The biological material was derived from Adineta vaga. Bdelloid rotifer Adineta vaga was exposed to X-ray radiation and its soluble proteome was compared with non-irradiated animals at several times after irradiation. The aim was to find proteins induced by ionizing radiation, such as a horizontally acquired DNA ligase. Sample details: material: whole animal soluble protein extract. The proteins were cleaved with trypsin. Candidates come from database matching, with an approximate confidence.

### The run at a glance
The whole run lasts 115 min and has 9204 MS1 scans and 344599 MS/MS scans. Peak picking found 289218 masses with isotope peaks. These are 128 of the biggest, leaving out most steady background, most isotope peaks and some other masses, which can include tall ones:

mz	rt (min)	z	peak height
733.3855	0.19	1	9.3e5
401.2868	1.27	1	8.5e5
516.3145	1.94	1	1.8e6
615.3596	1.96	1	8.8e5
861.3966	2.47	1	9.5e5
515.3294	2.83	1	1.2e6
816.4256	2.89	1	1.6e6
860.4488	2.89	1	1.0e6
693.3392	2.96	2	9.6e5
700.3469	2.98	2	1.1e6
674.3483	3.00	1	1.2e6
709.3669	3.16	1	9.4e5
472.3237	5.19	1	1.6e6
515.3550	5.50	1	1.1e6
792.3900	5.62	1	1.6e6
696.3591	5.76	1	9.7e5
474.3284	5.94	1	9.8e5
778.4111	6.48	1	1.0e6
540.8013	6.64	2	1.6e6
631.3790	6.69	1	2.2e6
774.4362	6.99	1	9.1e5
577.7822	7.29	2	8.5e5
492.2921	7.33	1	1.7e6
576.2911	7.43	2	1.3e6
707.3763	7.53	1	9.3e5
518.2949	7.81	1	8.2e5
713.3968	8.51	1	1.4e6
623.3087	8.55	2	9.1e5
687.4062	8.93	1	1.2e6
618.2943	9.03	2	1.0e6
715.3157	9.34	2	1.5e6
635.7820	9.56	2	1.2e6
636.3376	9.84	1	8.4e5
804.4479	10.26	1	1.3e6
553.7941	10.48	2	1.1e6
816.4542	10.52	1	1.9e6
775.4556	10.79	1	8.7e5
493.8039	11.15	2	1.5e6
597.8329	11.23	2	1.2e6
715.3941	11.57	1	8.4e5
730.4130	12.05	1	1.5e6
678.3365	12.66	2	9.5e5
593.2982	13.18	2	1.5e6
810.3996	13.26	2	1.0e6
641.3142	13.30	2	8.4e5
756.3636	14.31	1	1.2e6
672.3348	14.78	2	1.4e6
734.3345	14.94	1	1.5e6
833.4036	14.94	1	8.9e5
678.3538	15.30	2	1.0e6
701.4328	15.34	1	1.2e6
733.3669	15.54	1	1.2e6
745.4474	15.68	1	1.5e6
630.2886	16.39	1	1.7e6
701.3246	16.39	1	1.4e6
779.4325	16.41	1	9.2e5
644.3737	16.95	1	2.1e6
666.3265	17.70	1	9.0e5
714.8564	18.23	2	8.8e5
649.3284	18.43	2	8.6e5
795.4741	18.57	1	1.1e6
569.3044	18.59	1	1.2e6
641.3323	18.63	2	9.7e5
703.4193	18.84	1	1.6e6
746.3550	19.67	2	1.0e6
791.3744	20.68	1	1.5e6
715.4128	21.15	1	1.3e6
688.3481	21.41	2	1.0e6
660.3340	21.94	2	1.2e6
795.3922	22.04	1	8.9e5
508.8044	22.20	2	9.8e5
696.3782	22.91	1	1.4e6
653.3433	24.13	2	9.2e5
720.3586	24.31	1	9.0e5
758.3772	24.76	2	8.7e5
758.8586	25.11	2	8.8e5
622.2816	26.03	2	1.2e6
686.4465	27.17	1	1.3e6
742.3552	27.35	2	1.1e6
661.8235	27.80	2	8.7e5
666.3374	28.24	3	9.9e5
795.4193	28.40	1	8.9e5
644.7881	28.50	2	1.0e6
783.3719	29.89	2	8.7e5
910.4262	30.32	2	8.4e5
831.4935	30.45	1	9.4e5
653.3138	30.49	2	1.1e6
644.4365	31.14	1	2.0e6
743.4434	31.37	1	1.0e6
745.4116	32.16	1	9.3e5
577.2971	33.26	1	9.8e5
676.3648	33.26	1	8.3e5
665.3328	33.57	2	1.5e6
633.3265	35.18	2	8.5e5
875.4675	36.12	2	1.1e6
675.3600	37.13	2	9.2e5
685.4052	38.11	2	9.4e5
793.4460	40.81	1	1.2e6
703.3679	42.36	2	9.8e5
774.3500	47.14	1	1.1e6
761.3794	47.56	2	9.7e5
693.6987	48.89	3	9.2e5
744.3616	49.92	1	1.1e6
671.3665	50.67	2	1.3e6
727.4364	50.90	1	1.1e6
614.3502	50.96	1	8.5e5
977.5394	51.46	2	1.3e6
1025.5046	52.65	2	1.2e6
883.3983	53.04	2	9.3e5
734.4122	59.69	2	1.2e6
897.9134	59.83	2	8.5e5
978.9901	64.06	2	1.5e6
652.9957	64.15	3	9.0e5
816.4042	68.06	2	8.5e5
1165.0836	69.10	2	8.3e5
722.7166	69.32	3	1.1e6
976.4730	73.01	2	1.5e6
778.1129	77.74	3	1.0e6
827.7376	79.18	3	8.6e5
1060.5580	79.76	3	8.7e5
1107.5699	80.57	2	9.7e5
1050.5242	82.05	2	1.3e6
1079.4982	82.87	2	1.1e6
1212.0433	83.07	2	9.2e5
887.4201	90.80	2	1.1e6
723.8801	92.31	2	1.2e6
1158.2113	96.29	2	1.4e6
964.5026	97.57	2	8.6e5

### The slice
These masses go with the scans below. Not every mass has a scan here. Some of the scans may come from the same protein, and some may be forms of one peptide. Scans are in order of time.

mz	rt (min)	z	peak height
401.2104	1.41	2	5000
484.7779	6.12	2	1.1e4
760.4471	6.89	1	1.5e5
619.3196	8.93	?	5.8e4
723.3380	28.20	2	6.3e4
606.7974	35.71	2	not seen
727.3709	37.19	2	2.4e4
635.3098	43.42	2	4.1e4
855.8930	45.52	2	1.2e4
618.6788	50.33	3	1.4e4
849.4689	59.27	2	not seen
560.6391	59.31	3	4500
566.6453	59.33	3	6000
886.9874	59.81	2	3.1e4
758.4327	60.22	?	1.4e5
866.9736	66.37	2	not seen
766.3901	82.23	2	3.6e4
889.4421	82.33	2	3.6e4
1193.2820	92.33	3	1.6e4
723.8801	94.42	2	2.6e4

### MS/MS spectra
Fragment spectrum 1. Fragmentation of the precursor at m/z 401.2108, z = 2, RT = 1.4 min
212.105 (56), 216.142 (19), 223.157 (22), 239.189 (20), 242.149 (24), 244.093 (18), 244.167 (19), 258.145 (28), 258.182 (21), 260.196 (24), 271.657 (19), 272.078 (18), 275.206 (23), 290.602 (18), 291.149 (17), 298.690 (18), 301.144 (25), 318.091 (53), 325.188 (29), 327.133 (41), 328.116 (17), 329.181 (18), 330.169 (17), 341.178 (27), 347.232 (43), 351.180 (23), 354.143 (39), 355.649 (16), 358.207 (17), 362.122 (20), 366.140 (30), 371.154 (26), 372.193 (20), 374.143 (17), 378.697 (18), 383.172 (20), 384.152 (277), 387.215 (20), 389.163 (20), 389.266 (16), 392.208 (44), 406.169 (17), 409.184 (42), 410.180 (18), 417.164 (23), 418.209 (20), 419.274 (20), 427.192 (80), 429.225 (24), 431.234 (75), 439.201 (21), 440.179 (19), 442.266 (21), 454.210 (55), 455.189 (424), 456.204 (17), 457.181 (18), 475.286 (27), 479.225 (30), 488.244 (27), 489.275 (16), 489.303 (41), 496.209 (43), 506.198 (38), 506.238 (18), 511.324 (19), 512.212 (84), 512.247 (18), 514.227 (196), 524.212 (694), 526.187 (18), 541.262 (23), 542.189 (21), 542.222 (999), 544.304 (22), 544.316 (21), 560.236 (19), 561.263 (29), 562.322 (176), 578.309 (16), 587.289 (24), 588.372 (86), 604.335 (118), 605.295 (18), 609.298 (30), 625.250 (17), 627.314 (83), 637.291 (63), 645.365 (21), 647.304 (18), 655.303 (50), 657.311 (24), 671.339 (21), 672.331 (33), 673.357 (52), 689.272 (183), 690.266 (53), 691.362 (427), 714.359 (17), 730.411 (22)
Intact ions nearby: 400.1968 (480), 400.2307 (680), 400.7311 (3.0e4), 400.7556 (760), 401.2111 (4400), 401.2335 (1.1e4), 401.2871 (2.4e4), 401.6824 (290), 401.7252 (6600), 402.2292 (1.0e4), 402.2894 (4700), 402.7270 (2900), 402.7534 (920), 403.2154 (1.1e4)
Best candidate: [Gln->pyro-Glu]-QQSGASIK
Certainty: 0.25
Alternatives: none
Source protein: EF-hand domain-containing protein (XAT740_LOCUS4554, A0A813UZ57, Adineta ricciae), if the peptide is right
Fragment assignments: 260.196 [y2], 347.232 [y3], 475.286 [y5], 562.322 [y6], 327.133 [b3], 384.152 [b4], 455.189 [b5], 542.222 [b6], 655.303 [b7], 544.304 [y6-H2O], 673.357 [y7-NH3], 366.140 [b4-H2O], 524.212 [b6-H2O], 637.291 [b7-H2O], 212.105 [a2], 427.192 [a5], 514.227 [a6], 627.314 [a7], 392.208 [parent-H2O(2+)], 329.181 [int GASI]

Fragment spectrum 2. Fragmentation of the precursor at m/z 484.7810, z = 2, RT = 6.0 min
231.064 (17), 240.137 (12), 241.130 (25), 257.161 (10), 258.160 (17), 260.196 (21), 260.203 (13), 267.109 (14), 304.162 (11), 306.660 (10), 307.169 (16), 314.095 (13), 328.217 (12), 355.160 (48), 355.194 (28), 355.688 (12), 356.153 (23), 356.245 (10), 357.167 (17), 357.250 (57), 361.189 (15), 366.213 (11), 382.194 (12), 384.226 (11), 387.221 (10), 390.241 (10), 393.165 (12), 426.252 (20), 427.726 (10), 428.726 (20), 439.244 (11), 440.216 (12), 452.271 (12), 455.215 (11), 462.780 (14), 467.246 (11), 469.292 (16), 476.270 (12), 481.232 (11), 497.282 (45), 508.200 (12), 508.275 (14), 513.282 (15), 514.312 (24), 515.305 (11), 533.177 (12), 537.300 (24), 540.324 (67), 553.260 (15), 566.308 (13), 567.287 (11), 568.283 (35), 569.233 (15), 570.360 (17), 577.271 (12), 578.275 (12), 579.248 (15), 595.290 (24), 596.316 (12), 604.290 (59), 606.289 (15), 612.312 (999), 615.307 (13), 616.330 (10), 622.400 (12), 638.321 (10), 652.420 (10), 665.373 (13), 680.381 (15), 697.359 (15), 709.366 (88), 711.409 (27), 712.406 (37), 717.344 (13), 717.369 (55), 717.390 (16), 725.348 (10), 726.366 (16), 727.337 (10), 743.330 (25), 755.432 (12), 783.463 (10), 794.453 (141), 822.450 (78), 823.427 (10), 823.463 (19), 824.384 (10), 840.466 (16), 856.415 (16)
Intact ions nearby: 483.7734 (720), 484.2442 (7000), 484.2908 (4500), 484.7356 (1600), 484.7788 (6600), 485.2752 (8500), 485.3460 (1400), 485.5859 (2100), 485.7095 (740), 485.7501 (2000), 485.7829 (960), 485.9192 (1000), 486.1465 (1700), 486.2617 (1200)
Best candidate: TRPAADPIK
Certainty: 0.98
Alternatives: none
Source protein: Ribonucleoside-diphosphate reductase (XAT740_LOCUS43968, A0A815Y4A3, Adineta ricciae)
Fragment assignments: 260.196 [y2], 357.250 [y3], 711.409 [y7], 258.160 [b2], 426.252 [b4], 497.282 [b5], 612.312 [b6], 306.660 [b6(2+)], 709.366 [b7], 822.450 [b8], 241.130 [b2-NH3], 240.137 [b5-H2O(2+)], 595.290 [b6-NH3], 469.292 [a5], 794.453 [a8], 476.270 [parent-NH3(2+)], 355.160 [int PAAD]

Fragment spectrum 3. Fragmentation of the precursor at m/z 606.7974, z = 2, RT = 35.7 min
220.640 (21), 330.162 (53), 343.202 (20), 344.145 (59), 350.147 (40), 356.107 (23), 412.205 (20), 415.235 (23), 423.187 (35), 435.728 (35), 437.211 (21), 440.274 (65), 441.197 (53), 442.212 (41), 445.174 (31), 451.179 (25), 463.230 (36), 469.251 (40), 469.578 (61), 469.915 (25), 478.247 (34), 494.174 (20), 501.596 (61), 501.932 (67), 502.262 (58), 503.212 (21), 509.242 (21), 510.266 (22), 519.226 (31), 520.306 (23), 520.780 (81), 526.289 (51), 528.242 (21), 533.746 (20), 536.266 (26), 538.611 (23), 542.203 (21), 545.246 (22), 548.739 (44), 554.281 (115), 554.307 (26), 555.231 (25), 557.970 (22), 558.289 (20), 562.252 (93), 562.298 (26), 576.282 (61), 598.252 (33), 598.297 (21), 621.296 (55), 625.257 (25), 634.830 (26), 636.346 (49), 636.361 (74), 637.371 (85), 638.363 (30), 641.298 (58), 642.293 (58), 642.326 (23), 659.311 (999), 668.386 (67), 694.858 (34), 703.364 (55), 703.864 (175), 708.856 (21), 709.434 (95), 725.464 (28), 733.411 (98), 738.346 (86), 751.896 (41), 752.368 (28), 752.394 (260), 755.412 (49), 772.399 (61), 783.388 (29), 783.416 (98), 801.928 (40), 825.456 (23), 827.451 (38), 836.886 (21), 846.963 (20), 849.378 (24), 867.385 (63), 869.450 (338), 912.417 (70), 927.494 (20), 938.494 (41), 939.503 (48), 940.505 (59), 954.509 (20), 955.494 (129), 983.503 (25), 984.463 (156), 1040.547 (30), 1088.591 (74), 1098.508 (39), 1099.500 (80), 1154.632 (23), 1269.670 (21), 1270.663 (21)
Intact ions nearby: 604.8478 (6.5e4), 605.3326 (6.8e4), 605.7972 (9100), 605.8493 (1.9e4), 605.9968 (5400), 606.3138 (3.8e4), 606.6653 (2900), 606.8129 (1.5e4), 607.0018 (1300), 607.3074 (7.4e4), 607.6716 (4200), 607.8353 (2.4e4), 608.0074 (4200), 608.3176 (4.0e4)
Best candidate: IDDPLPGTNDR
Certainty: 0.99
Alternatives: none
Source protein: EF-hand domain-containing protein (XAT740_LOCUS4554, A0A813UZ57, Adineta ricciae)
Fragment assignments: 562.252 [y5], 659.311 [y6], 330.162 [y6(2+)], 772.399 [y7], 869.450 [y8], 984.463 [y9], 1099.500 [y10], 344.145 [b3], 441.197 [b4], 554.281 [b5], 641.298 [y6-H2O], 642.293 [y6-NH3], 423.187 [b4-H2O], 536.266 [b5-H2O], 526.289 [a5]

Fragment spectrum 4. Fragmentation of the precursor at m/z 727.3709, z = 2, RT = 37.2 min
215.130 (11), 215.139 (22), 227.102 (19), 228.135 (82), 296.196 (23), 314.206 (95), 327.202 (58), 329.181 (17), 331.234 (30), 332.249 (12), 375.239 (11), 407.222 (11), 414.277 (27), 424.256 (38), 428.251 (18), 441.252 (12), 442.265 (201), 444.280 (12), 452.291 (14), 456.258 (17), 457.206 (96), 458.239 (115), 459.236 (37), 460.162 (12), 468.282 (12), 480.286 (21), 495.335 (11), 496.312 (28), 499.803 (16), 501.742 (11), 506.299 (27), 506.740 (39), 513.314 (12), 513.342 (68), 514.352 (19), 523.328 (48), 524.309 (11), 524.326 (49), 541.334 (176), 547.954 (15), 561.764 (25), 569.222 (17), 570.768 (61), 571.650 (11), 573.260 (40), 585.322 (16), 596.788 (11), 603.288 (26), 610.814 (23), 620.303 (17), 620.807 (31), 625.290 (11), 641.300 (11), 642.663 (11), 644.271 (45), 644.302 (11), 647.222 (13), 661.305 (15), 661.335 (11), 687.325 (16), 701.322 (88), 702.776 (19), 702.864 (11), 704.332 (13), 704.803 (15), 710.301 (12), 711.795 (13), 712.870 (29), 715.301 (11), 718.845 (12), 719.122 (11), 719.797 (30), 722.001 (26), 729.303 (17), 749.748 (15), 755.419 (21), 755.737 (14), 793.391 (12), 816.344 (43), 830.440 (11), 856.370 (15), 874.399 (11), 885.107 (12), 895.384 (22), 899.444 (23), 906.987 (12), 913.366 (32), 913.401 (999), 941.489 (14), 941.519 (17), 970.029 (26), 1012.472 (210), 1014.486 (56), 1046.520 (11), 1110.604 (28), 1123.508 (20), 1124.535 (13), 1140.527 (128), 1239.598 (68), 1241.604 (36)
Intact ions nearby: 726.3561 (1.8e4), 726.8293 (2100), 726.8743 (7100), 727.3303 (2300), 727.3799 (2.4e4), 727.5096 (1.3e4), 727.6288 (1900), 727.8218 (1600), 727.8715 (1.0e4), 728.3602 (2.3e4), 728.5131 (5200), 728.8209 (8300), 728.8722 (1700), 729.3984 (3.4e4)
Best candidate: TIVQVPDQDGPER
Certainty: 0.99
Alternatives: none
Source protein: EF-hand domain-containing protein (XAT740_LOCUS4554, A0A813UZ57, Adineta ricciae)
Fragment assignments: 458.239 [y4], 573.260 [y5], 701.322 [y6], 816.344 [y7], 913.401 [y8], 457.206 [y8(2+)], 1012.472 [y9], 506.740 [y9(2+)], 1140.527 [y10], 570.768 [y10(2+)], 1239.598 [y11], 620.303 [y11(2+)], 215.139 [b2], 314.206 [b3], 442.265 [b4], 541.334 [b5], 895.384 [y8-H2O], 1123.508 [y10-NH3], 561.764 [y10-H2O(2+)], 296.196 [b3-H2O], 424.256 [b4-H2O], 523.328 [b5-H2O], 524.309 [b5-NH3], 513.342 [a5], 718.845 [parent-NH3(2+)], 227.102 [int PE], 228.135 [int VQ], 327.202 [int VQV]

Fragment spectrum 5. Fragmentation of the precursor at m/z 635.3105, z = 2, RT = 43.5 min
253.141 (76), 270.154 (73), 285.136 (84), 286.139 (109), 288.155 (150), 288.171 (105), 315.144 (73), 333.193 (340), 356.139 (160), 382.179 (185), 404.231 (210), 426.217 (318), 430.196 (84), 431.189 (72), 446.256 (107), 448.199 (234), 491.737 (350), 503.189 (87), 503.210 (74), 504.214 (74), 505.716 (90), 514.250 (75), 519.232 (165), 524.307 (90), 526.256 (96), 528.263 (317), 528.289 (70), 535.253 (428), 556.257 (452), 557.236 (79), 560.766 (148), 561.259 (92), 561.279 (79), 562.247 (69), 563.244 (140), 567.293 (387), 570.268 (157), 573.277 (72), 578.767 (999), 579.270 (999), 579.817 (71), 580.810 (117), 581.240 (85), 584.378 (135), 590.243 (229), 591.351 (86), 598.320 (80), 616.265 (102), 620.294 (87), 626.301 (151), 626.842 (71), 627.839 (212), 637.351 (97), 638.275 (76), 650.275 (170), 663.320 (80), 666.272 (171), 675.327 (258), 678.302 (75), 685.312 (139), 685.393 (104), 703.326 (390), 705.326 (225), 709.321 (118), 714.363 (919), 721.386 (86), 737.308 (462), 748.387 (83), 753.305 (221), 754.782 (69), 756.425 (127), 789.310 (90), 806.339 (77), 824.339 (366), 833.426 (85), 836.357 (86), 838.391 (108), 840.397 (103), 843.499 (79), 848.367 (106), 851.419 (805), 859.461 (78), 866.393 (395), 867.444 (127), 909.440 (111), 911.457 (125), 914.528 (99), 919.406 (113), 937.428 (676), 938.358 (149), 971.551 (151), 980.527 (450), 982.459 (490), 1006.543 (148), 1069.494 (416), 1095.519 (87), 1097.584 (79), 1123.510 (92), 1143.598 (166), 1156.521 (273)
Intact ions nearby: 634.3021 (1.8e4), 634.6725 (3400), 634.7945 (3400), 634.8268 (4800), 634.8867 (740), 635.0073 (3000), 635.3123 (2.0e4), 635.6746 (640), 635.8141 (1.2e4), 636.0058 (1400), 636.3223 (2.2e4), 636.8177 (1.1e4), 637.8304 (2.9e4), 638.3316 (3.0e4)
Best candidate: LSSMHFYAWK
Certainty: 0.99
Alternatives: none
Source protein: Ribonucleoside-diphosphate reductase (XAT740_LOCUS43968, A0A815Y4A3, Adineta ricciae)
Fragment assignments: 333.193 [y2], 404.231 [y3], 567.293 [y4], 714.363 [y5], 851.419 [y6], 426.217 [y6(2+)], 982.459 [y7], 491.737 [y7(2+)], 1069.494 [y8], 535.253 [y8(2+)], 1156.521 [y9], 578.767 [y9(2+)], 288.155 [b3], 556.257 [b5], 703.326 [b6], 866.393 [b7], 937.428 [b8], 1123.510 [b9], 685.312 [b6-H2O], 848.367 [b7-H2O], 919.406 [b8-H2O], 528.263 [a5], 675.327 [a6], 838.391 [a7], 1095.519 [a9], 626.301 [parent-H2O(2+)], 285.136 [int HF], 356.139 [int SMH], 382.179 [int FYA], 448.199 [int HFY], 503.210 [int SMHF], 579.270 [y9(2+) 13C]

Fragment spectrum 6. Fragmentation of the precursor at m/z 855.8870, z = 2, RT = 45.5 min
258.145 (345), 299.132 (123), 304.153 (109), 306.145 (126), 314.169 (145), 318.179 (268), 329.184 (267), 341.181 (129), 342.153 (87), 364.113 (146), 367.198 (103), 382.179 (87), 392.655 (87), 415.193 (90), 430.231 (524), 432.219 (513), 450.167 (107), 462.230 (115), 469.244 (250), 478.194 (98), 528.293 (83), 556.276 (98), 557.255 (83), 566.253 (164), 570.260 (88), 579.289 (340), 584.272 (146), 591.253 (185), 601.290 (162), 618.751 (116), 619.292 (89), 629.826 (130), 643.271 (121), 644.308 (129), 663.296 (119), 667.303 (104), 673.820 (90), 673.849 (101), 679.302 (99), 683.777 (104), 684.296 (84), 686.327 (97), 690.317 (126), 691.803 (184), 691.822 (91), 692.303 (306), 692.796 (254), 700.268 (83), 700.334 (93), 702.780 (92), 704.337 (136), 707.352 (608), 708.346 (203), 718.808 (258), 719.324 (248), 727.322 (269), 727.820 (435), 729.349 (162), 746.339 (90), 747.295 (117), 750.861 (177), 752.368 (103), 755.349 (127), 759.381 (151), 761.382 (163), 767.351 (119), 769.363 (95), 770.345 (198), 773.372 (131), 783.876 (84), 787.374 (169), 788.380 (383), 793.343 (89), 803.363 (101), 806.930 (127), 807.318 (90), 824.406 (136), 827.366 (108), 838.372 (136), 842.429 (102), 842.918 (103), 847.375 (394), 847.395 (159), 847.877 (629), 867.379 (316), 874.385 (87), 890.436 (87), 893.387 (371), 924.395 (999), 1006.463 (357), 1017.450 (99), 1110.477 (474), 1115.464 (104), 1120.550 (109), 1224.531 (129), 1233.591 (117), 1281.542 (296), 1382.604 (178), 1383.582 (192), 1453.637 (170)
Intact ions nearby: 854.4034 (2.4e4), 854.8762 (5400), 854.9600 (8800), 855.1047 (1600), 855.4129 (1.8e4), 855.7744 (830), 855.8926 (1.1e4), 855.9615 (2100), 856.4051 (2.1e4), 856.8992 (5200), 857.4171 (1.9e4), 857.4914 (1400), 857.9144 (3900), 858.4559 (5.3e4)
Best candidate: SGIATGNWGC[Carbamidomethyl]GAFNGNK
Certainty: 0.99
Alternatives: none
Source protein: poly(ADP-ribose) glycohydrolase (EDS130_LOCUS16456, A0A814J2S0, Adineta ricciae)
Fragment assignments: 318.179 [y3], 432.219 [y4], 579.289 [y5], 707.352 [y7], 867.379 [y8], 924.395 [y9], 1110.477 [y10], 1224.531 [y11], 1281.542 [y12], 1382.604 [y13], 691.803 [y13(2+)], 1453.637 [y14], 727.322 [y14(2+)], 258.145 [b3], 329.184 [b4], 430.231 [b5], 601.290 [b7], 787.374 [b8], 415.193 [y4-NH3], 690.317 [y7-NH3], 718.808 [y14-NH3(2+)], 803.363 [y16-H2O(2+)], 469.244 [b6-H2O], 584.272 [b7-NH3], 769.363 [b8-H2O], 770.345 [b8-NH3], 827.366 [b9-NH3], 1115.464 [b12-NH3], 759.381 [a8], 847.375 [parent-NH3(2+)], 692.303 [y13(2+) 13C], 727.820 [y14(2+) 13C], 847.877 [parent-NH3(2+) 13C]

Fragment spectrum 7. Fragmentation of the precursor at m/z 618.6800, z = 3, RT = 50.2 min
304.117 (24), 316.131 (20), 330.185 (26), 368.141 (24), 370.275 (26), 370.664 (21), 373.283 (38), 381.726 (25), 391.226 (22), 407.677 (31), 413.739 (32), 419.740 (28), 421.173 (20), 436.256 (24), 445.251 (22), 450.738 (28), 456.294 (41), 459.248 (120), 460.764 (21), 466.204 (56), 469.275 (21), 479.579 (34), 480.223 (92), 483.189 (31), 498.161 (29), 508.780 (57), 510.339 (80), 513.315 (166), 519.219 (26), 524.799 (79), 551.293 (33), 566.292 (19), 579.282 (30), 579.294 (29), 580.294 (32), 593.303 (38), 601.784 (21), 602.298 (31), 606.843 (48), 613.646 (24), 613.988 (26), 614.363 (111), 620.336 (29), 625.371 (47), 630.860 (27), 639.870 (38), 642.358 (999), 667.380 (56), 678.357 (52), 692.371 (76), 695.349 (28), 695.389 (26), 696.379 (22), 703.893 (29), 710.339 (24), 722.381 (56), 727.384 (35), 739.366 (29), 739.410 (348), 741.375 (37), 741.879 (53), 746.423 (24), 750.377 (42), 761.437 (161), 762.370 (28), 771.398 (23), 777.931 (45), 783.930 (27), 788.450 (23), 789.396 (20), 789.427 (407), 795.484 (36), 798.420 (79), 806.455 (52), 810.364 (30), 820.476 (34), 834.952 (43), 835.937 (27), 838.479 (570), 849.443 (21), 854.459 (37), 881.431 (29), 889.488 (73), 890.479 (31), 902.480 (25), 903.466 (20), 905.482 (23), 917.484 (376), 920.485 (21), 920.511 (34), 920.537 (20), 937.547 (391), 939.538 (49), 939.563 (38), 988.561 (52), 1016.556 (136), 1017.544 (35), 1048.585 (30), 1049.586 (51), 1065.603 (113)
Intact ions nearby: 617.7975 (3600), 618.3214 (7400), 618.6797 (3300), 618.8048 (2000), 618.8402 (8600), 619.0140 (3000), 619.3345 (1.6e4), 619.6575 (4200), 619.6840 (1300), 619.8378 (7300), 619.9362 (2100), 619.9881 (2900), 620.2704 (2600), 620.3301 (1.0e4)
Best candidate: RVLSGEFQVVNDHLLK
Certainty: 0.99
Alternatives: none
Source protein: Ribonucleoside-diphosphate reductase (XAT740_LOCUS43968, A0A815Y4A3, Adineta ricciae)
Fragment assignments: 373.283 [y3], 510.339 [y4], 625.371 [y5], 739.410 [y6], 838.479 [y7], 419.740 [y7(2+)], 937.547 [y8], 469.275 [y8(2+)], 1065.603 [y9], 606.843 [y10(2+)], 456.294 [b4], 513.315 [b5], 642.358 [b6], 789.427 [b7], 917.484 [b8], 459.248 [b8(2+)], 1016.556 [b9], 508.780 [b9(2+)], 741.375 [b13(2+)], 854.459 [b15(2+)], 722.381 [y6-NH3], 820.476 [y7-H2O], 920.511 [y8-NH3], 460.764 [y8-NH3(2+)], 1048.585 [y9-NH3], 524.799 [y9-NH3(2+)], 450.738 [b8-NH3(2+)], 789.396 [b14-NH3(2+)], 614.363 [a6], 889.488 [a8], 988.561 [a9], 421.173 [int SGEF], 466.204 [int VNDH], 480.223 [int NDHL], 741.879 [b13(2+) 13C]

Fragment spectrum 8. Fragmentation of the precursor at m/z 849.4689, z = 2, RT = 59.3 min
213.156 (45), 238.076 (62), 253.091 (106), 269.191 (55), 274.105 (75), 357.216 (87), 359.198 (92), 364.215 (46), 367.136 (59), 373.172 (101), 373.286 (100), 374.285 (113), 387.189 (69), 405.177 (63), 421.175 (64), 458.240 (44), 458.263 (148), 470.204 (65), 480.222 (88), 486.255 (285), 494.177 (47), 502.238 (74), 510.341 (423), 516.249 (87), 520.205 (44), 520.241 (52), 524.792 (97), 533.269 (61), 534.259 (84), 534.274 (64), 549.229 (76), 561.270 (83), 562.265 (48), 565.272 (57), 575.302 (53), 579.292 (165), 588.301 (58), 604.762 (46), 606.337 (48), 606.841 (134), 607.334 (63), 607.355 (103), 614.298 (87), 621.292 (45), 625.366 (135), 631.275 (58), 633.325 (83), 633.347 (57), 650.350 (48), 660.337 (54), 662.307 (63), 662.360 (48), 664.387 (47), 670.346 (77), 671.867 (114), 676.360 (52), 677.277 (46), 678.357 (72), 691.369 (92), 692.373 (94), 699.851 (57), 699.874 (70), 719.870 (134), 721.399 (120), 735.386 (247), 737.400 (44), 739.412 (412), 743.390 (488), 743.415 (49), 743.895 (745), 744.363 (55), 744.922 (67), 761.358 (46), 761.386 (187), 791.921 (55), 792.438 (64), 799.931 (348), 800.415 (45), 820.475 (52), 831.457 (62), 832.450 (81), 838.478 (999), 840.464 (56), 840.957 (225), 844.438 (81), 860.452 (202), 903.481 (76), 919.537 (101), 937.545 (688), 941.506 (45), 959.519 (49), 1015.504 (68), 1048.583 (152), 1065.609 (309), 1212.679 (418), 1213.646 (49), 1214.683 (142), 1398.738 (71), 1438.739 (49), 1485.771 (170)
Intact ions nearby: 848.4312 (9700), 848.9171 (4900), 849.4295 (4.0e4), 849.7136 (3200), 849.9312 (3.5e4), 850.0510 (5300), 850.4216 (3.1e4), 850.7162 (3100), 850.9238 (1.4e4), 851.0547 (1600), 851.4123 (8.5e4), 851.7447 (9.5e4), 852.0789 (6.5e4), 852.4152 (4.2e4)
Against scan 7, this peptide measures about 156.09 Da lighter. Shared peaks include scan 7's y3, y4, y5, y6, y7, y8, y9 and y10(2+). Shifted by that mass: that scan's b5 to 357.216 (b4 here), b6 to 486.255 (b5 here), b7 to 633.325 (b6 here), b8 to 761.386 (b7 here), b9 to 860.452 (b8 here).
Best candidate: VLSGEFQVVNDHLLK
Certainty: 0.99
Alternatives: none
Source protein: Ribonucleoside-diphosphate reductase (XAT740_LOCUS43968, A0A815Y4A3, Adineta ricciae)
Fragment assignments: 373.286 [y3], 510.341 [y4], 625.366 [y5], 739.412 [y6], 838.478 [y7], 937.545 [y8], 1065.609 [y9], 1212.679 [y10], 606.841 [y10(2+)], 1398.738 [y12], 699.874 [y12(2+)], 1485.771 [y13], 743.390 [y13(2+)], 799.931 [y14(2+)], 357.216 [b4], 486.255 [b5], 633.325 [b6], 761.386 [b7], 860.452 [b8], 959.519 [b9], 1438.739 [b13], 719.870 [b13(2+)], 607.355 [y5-H2O], 721.399 [y6-H2O], 820.475 [y7-H2O], 919.537 [y8-H2O], 1048.583 [y9-NH3], 524.792 [y9-NH3(2+)], 662.360 [y11-H2O(2+)], 744.363 [b7-NH3], 941.506 [b9-H2O], 458.263 [a5], 840.464 [parent-H2O(2+)], 840.957 [parent-NH3(2+)], 253.091 [int DH], 274.105 [int SGE], 367.136 [int NDH], 387.189 [int LSGE], 405.177 [int EFQ], 421.175 [int SGEF], 480.222 [int NDHL], 743.895 [y13(2+) 13C]

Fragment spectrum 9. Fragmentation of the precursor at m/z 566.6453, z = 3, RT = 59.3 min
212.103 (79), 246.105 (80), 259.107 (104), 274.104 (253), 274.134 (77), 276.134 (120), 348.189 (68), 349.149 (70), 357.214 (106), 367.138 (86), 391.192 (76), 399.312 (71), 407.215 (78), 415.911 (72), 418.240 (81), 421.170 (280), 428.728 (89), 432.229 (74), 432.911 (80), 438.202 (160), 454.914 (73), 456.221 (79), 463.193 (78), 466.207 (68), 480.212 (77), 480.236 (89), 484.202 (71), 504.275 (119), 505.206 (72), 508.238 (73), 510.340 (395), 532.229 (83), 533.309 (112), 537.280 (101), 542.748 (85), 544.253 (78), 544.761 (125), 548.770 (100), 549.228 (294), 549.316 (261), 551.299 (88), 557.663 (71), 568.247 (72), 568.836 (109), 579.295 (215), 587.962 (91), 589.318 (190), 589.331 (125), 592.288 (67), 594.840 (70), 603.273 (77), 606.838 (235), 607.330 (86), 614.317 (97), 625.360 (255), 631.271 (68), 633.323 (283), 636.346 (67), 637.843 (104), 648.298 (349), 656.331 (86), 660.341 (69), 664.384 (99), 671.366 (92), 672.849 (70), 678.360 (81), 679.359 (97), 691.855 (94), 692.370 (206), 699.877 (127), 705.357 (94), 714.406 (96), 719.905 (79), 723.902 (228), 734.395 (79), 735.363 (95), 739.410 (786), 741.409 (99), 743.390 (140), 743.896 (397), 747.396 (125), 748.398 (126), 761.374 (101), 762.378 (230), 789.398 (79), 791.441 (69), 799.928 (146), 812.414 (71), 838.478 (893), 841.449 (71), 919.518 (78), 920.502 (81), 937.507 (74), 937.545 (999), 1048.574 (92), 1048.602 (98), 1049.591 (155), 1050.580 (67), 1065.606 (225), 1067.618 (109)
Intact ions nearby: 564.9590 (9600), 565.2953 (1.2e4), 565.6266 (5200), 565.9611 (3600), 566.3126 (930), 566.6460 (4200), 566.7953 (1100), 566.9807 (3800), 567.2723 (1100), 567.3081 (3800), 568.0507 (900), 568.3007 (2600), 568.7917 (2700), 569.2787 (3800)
Same neutral mass as scan 8, at another charge and at about the same time. The peaks in common include that scan's y6, y7, y8, y9, y10(2+), y12(2+), y13(2+) and y14(2+).
Best candidate: VLSGEFQVVNDHLLK
Certainty: 0.99
Alternatives: none
Source protein: Ribonucleoside-diphosphate reductase (XAT740_LOCUS43968, A0A815Y4A3, Adineta ricciae)
Fragment assignments: 510.340 [y4], 625.360 [y5], 739.410 [y6], 838.478 [y7], 937.545 [y8], 1065.606 [y9], 533.309 [y9(2+)], 606.838 [y10(2+)], 671.366 [y11(2+)], 699.877 [y12(2+)], 743.390 [y13(2+)], 799.928 [y14(2+)], 357.214 [b4], 633.323 [b6], 761.374 [b7], 1048.574 [y9-NH3], 734.395 [y13-H2O(2+)], 274.104 [int SGE], 367.138 [int NDH], 421.170 [int SGEF], 466.207 [int VNDH]

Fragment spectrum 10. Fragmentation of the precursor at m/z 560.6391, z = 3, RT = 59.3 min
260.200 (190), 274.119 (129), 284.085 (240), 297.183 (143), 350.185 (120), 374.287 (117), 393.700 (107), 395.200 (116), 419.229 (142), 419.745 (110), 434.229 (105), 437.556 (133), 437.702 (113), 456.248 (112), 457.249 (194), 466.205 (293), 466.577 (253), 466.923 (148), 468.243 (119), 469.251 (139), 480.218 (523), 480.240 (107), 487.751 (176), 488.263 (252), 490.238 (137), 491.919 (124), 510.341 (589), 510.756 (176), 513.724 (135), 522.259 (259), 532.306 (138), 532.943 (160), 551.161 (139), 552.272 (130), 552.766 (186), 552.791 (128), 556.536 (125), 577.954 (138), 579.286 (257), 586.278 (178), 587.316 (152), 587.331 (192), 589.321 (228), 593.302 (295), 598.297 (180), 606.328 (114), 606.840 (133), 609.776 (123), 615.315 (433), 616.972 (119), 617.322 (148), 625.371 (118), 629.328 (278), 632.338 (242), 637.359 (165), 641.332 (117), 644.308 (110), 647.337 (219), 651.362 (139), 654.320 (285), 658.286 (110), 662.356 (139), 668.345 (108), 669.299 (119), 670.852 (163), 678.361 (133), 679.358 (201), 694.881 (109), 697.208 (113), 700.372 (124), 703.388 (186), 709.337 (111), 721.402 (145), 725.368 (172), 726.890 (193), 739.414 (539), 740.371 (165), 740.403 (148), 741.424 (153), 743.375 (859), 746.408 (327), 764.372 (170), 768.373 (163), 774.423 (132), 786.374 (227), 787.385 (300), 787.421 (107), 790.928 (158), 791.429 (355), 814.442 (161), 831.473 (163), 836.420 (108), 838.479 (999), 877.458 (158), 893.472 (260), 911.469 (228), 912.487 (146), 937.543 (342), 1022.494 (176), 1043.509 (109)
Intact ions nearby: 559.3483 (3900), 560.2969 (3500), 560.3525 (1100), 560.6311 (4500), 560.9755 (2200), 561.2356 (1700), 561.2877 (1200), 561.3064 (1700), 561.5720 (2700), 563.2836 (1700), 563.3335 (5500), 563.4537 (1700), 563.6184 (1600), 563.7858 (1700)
Against scan 9, this peptide measures about 18.02 Da lighter. Shared peaks include scan 9's y4, y5, y6, y7, y8 and y10(2+). Moved by the same mass, divided by the ion's charge: scan 9's b6 to 615.315, y11(2+) to 662.356, y14(2+) to 790.928.
Best candidate: VLSGE[Dehydrated]FQVVNDHLLK
Certainty: 0.60
Alternatives: VLS[Dehydrated]GEFQVVNDHLLK 0.25
Source protein: Ribonucleoside-diphosphate reductase (XAT740_LOCUS43968, A0A815Y4A3, Adineta ricciae)
Fragment assignments for the first candidate: 260.200 [y2], 510.341 [y4], 625.371 [y5], 739.414 [y6], 838.479 [y7], 419.745 [y7(2+)], 937.543 [y8], 606.840 [y10(2+)], 662.356 [y11(2+)], 790.928 [y14(2+)], 468.243 [b5], 615.315 [b6], 743.375 [b7], 654.320 [b12(2+)], 721.402 [y6-H2O], 725.368 [b7-H2O], 587.316 [a6], 466.205 [int VNDH], 480.218 [int NDHL]

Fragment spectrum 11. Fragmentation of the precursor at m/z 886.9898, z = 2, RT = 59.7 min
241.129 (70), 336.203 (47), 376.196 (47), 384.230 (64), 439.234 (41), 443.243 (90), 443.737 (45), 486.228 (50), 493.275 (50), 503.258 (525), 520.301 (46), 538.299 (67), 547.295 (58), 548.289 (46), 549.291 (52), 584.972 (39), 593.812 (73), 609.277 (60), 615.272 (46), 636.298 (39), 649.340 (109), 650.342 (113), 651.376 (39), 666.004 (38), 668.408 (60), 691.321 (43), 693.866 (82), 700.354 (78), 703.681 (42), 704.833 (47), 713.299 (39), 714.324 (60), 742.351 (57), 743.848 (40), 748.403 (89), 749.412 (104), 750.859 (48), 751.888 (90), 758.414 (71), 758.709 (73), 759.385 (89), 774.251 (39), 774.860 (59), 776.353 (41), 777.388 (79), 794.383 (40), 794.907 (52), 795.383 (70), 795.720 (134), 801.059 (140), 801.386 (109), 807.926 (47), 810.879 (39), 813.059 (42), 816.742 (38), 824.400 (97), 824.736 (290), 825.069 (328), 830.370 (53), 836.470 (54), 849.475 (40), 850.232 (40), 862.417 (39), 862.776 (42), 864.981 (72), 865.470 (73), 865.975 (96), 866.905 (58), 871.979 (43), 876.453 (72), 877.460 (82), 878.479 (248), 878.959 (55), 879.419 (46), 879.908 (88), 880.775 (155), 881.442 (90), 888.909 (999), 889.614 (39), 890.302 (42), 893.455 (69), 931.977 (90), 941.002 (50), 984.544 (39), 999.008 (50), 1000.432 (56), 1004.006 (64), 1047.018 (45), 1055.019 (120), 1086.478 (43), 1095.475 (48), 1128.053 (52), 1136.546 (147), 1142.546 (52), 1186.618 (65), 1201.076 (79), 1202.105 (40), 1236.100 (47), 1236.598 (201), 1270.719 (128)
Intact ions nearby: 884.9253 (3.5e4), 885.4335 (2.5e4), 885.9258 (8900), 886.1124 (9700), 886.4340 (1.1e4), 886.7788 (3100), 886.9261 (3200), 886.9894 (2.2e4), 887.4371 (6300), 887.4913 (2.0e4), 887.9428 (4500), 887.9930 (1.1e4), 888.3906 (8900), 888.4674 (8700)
Best candidate: no reliable match

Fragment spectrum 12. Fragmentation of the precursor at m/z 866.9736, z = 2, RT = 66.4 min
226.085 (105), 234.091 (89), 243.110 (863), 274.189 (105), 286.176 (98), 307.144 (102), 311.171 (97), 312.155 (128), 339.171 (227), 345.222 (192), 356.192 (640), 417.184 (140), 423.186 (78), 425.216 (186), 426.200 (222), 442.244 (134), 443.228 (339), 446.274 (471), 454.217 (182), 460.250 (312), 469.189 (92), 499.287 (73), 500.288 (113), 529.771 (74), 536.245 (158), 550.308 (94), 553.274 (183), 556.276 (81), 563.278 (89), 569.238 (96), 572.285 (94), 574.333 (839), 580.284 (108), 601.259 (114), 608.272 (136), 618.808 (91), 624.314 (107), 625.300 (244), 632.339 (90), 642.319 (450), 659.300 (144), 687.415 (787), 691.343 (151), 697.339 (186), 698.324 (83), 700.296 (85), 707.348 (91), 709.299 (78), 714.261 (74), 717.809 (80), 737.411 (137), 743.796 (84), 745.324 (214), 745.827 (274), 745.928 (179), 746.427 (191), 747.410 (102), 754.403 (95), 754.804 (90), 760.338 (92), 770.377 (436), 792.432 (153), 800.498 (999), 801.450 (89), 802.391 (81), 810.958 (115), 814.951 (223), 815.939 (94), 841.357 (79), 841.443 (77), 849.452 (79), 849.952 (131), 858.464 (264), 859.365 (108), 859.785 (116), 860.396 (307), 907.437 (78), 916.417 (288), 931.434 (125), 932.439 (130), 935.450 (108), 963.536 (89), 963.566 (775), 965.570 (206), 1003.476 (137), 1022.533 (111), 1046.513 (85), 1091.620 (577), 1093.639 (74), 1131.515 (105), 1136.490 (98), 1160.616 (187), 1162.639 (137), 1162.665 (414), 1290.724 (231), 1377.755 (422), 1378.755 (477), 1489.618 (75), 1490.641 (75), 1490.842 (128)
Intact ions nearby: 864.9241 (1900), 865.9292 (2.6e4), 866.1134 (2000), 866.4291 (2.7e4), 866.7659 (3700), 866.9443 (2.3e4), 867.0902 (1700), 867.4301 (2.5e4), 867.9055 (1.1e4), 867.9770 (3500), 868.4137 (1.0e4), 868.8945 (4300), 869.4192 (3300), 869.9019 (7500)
Best candidate: NQISQAQYLLQTAVR
Certainty: 0.99
Alternatives: none
Source protein: EF-hand domain-containing protein (XAT740_LOCUS4554, A0A813UZ57, Adineta ricciae)
Fragment assignments: 274.189 [y2], 345.222 [y3], 446.274 [y4], 574.333 [y5], 687.415 [y6], 800.498 [y7], 963.566 [y8], 1091.620 [y9], 1162.665 [y10], 1290.724 [y11], 1377.755 [y12], 1490.842 [y13], 745.928 [y13(2+)], 243.110 [b2], 356.192 [b3], 443.228 [b4], 642.319 [b6], 770.377 [b7], 737.411 [y13-NH3(2+)], 801.450 [y14-NH3(2+)], 226.085 [b2-NH3], 339.171 [b3-NH3], 425.216 [b4-H2O], 426.200 [b4-NH3], 553.274 [b5-H2O], 624.314 [b6-H2O], 625.300 [b6-NH3], 916.417 [b8-NH3], 858.464 [parent-NH3(2+)], 746.427 [y13(2+) 13C], 1378.755 [y12 13C]

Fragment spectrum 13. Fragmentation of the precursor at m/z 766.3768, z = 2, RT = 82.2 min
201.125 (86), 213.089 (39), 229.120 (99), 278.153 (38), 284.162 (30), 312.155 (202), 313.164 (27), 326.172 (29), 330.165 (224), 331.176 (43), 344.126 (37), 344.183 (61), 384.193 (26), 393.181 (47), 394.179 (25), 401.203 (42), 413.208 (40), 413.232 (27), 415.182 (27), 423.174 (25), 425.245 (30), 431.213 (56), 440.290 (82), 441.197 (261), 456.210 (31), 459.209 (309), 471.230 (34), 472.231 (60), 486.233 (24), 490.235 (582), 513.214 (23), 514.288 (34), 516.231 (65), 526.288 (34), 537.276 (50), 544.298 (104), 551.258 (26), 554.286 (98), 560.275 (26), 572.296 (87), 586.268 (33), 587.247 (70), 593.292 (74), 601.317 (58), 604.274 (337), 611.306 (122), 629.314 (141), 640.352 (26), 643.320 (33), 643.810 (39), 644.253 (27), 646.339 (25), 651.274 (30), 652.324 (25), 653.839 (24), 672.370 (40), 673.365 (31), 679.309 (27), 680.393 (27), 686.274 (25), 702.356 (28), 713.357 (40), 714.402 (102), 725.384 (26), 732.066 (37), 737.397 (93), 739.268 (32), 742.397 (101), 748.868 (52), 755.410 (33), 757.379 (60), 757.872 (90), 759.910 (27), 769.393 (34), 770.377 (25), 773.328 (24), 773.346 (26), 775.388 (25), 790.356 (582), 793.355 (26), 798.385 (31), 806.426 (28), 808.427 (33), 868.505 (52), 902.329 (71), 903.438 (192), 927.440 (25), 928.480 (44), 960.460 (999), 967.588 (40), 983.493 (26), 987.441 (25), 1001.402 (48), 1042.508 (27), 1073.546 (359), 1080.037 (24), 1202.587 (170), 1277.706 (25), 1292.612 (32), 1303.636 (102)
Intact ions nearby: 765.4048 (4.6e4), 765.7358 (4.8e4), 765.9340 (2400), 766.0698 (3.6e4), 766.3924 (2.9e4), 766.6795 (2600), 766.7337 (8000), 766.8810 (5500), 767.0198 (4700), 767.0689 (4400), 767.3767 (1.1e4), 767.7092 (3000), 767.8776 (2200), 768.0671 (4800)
Best candidate: DLTELGLWNPDMK
Certainty: 0.99
Alternatives: none
Source protein: Ribonucleoside-diphosphate reductase (XAT740_LOCUS43968, A0A815Y4A3, Adineta ricciae)
Fragment assignments: 278.153 [y2], 393.181 [y3], 490.235 [y4], 604.274 [y5], 790.356 [y6], 903.438 [y7], 960.460 [y8], 1073.546 [y9], 537.276 [y9(2+)], 1202.587 [y10], 1303.636 [y11], 652.324 [y11(2+)], 229.120 [b2], 330.165 [b3], 459.209 [b4], 572.296 [b5], 629.314 [b6], 742.397 [b7], 928.480 [b8], 586.268 [y5-H2O], 587.247 [y5-NH3], 773.328 [y6-NH3], 643.320 [y11-H2O(2+)], 643.810 [y11-NH3(2+)], 312.155 [b3-H2O], 441.197 [b4-H2O], 554.286 [b5-H2O], 611.306 [b6-H2O], 201.125 [a2], 431.213 [a4], 544.298 [a5], 601.317 [a6], 714.402 [a7], 757.379 [parent-H2O(2+)], 213.089 [int PD], 326.172 [int LTE-H2O], 344.126 [int PDM], 344.183 [int LTE], 401.203 [int TELG]

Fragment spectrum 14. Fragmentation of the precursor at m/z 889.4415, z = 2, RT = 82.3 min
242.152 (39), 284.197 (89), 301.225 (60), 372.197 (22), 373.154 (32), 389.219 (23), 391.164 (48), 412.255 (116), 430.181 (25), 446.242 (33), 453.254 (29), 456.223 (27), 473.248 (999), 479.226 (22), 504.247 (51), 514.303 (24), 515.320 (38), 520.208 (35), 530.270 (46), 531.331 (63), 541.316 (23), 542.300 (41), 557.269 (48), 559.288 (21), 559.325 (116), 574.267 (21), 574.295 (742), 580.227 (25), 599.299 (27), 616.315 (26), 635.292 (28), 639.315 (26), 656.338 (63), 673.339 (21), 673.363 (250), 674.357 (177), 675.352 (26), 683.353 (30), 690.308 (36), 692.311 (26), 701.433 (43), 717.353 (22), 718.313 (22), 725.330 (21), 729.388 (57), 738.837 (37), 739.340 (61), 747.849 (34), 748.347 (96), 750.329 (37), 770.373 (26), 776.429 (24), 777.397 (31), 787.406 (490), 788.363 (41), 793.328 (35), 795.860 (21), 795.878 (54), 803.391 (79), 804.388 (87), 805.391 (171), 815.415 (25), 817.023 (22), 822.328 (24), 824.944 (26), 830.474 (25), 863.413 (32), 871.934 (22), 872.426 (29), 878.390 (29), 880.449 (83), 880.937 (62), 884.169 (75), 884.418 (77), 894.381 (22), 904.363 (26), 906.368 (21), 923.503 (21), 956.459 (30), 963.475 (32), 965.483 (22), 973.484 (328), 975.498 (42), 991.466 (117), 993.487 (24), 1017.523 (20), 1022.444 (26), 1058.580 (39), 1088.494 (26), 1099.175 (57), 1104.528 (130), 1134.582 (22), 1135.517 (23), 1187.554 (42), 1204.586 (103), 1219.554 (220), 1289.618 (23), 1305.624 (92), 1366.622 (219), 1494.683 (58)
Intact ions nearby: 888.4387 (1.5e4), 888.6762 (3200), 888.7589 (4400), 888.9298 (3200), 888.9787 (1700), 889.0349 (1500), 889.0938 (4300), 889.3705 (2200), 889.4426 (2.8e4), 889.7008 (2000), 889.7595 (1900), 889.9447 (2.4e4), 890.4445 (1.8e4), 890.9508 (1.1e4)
Best candidate: GILQFDMWNVTPSNR
Certainty: 0.99
Alternatives: none
Source protein: Ribonucleoside-diphosphate reductase (XAT740_LOCUS43968, A0A815Y4A3, Adineta ricciae)
Fragment assignments: 473.248 [y4], 574.295 [y5], 673.363 [y6], 787.406 [y7], 973.484 [y8], 1104.528 [y9], 1219.554 [y10], 1366.622 [y11], 1494.683 [y12], 747.849 [y12(2+)], 804.388 [y13(2+)], 284.197 [b3], 412.255 [b4], 559.325 [b5], 674.357 [b6], 805.391 [b7], 991.466 [b8], 1204.586 [b10], 1305.624 [b11], 456.223 [y4-NH3], 557.269 [y5-NH3], 770.373 [y7-NH3], 956.459 [y8-NH3], 738.837 [y12-H2O(2+)], 795.878 [y13-NH3(2+)], 541.316 [b5-H2O], 542.300 [b5-NH3], 656.338 [b6-H2O], 788.363 [b7-NH3], 1088.494 [b9-NH3], 1187.554 [b10-NH3], 531.331 [a5], 777.397 [a7], 963.475 [a8], 242.152 [int LQ], 389.219 [int LQF], 391.164 [int QFD], 504.247 [int LQFD], 580.227 [int FDMW], 739.340 [y12-H2O(2+) 13C]

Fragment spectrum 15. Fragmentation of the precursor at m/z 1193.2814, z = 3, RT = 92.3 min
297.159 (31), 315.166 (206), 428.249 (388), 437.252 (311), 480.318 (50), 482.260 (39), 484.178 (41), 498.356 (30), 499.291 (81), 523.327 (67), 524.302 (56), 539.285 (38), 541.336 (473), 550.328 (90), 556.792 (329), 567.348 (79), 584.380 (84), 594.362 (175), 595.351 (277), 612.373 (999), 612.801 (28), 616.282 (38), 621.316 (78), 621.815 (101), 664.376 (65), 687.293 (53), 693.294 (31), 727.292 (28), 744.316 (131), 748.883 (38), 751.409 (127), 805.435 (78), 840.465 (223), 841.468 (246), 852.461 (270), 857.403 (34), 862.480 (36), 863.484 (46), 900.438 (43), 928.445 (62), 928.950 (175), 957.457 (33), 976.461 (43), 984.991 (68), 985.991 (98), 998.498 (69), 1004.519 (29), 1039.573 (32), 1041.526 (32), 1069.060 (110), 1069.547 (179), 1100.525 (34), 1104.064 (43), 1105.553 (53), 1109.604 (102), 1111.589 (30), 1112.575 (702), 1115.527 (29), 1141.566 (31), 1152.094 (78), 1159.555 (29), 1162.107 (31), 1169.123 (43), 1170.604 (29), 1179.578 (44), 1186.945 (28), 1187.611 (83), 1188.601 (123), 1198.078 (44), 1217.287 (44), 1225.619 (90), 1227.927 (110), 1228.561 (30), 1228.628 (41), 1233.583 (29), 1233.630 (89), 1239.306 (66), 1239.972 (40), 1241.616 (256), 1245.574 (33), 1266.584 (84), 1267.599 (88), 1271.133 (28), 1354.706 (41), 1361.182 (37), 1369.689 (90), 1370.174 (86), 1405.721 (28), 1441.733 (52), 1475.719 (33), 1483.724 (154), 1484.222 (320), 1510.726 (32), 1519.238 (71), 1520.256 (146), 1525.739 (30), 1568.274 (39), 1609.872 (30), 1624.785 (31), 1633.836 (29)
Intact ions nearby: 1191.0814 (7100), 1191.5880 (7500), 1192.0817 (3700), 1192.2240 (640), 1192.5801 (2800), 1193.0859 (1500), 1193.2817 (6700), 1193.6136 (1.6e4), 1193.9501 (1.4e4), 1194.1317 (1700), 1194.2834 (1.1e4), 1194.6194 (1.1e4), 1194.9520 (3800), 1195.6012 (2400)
Best candidate: NSLLLAPMPTASTAQILGNNESIEPYTSNLYVR
Certainty: 0.99
Alternatives: none
Source protein: Ribonucleoside-diphosphate reductase (XAT740_LOCUS43968, A0A815Y4A3, Adineta ricciae)
Fragment assignments: 437.252 [y3], 550.328 [y4], 664.376 [y5], 751.409 [y6], 852.461 [y7], 1112.575 [y9], 556.792 [y9(2+)], 1241.616 [y10], 621.316 [y10(2+)], 1354.706 [y11], 1441.733 [y12], 928.445 [y16(2+)], 984.991 [y17(2+)], 1041.526 [y18(2+)], 1105.553 [y19(2+)], 1369.689 [y25(2+)], 1483.724 [y27(2+)], 1519.238 [y28(2+)], 315.166 [b3], 428.249 [b4], 541.336 [b5], 612.373 [b6], 840.465 [b8], 1109.604 [b11], 1609.872 [b16], 998.498 [y8-NH3], 612.801 [y10-NH3(2+)], 976.461 [y17-NH3(2+)], 1361.182 [y25-NH3(2+)], 1510.726 [y28-NH3(2+)], 297.159 [b3-H2O], 523.327 [b5-H2O], 524.302 [b5-NH3], 594.362 [b6-H2O], 595.351 [b6-NH3], 584.380 [a6], 1187.611 [parent-NH3(3+)], 621.815 [y10(2+) 13C], 1484.222 [y27(2+) 13C]

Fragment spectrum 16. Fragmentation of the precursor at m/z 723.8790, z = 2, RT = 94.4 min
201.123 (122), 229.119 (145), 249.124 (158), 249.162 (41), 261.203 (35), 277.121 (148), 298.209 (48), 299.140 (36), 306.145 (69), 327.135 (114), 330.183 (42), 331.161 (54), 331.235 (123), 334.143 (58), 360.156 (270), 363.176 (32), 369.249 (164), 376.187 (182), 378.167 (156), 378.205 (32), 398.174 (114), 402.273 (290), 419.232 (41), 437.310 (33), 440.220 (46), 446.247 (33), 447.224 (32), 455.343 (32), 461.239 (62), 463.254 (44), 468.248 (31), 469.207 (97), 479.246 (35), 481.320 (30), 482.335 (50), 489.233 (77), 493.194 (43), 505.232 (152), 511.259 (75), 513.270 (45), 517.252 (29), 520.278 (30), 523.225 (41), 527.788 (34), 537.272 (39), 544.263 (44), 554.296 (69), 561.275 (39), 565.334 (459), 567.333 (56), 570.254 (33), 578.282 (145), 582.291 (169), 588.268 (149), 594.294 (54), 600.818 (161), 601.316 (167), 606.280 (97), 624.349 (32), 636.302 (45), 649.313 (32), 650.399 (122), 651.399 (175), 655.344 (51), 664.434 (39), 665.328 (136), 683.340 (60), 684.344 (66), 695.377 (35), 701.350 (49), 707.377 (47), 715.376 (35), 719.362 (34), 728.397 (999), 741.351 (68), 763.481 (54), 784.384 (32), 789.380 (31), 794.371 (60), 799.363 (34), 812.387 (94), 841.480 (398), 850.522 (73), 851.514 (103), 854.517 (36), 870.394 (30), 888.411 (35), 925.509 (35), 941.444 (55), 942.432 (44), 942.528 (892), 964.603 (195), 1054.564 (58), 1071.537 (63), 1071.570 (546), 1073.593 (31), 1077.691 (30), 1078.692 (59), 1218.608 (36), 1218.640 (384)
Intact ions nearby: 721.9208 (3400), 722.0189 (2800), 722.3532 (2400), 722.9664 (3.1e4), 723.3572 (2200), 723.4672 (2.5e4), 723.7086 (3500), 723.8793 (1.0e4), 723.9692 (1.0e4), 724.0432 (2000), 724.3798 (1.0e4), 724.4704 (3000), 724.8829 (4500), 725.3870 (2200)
Best candidate: DIFETIYYAALK
Certainty: 0.99
Alternatives: none
Source protein: Ribonucleoside-diphosphate reductase (XAT740_LOCUS43968, A0A815Y4A3, Adineta ricciae)
Fragment assignments: 331.235 [y3], 402.273 [y4], 565.334 [y5], 728.397 [y6], 841.480 [y7], 942.528 [y8], 1071.570 [y9], 1218.640 [y10], 229.119 [b2], 376.187 [b3], 505.232 [b4], 606.280 [b5], 719.362 [b6], 925.509 [y8-NH3], 463.254 [y8-NH3(2+)], 600.818 [y10-H2O(2+)], 601.316 [y10-NH3(2+)], 588.268 [b5-H2O], 701.350 [b6-H2O], 201.123 [a2], 578.282 [a5], 715.376 [parent-NH3(2+)], 299.140 [int YY-CO], 306.145 [int YAA], 327.135 [int YY], 360.156 [int FET-H2O], 378.167 [int FET], 378.205 [int TIY], 398.174 [int YYA], 419.232 [int YAAL], 440.220 [int IYY], 469.207 [int YYAA], 511.259 [int IYYA]
Probable second peptide in the scan: ALLAILSIPLPAPR (2+, m/z 722.97): 369.249 [b4], 482.335 [b5], 650.399 [y6], 763.481 [y7]

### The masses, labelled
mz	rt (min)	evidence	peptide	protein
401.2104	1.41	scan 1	[Gln->pyro-Glu]-QQSGASIK (only a guess)	EF-hand domain-containing protein (A0A813UZ57), if the peptide is right
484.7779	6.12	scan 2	TRPAADPIK	Ribonucleoside-diphosphate reductase (A0A815Y4A3)
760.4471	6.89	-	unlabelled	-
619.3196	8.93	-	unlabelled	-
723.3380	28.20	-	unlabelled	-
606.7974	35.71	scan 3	IDDPLPGTNDR	EF-hand domain-containing protein (A0A813UZ57)
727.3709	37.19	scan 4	TIVQVPDQDGPER	EF-hand domain-containing protein (A0A813UZ57)
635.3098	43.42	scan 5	LSSMHFYAWK	Ribonucleoside-diphosphate reductase (A0A815Y4A3)
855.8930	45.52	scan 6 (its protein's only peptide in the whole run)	SGIATGNWGC[Carbamidomethyl]GAFNGNK	poly(ADP-ribose) glycohydrolase (A0A814J2S0) (rests on one peptide)
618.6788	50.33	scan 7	RVLSGEFQVVNDHLLK	Ribonucleoside-diphosphate reductase (A0A815Y4A3)
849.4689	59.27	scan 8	VLSGEFQVVNDHLLK	Ribonucleoside-diphosphate reductase (A0A815Y4A3)
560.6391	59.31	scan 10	VLSGE[Dehydrated]FQVVNDHLLK (site uncertain)	Ribonucleoside-diphosphate reductase (A0A815Y4A3)
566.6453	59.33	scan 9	VLSGEFQVVNDHLLK	Ribonucleoside-diphosphate reductase (A0A815Y4A3)
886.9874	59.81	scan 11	unlabelled	-
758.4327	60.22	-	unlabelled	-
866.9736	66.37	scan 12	NQISQAQYLLQTAVR	EF-hand domain-containing protein (A0A813UZ57)
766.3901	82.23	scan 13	DLTELGLWNPDMK	Ribonucleoside-diphosphate reductase (A0A815Y4A3)
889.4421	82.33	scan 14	GILQFDMWNVTPSNR	Ribonucleoside-diphosphate reductase (A0A815Y4A3)
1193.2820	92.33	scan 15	NSLLLAPMPTASTAQILGNNESIEPYTSNLYVR	Ribonucleoside-diphosphate reductase (A0A815Y4A3)
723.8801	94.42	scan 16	DIFETIYYAALK	Ribonucleoside-diphosphate reductase (A0A815Y4A3)

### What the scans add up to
- Scans 2, 5, 7, 8, 9, 10, 13, 14, 15 and 16: 8 peptides of Ribonucleoside-diphosphate reductase (XAT740_LOCUS43968, A0A815Y4A3, Adineta ricciae). These scans cover residues 563-574, 597-611, 628-689, 753-762 and 774-782 of its 839 residues.
- Scans 3, 4 and 12: 3 peptides of EF-hand domain-containing protein (XAT740_LOCUS4554, A0A813UZ57, Adineta ricciae). These scans cover residues 237-249, 537-547 and 556-570 of its 577 residues. Scan 1 may belong here too.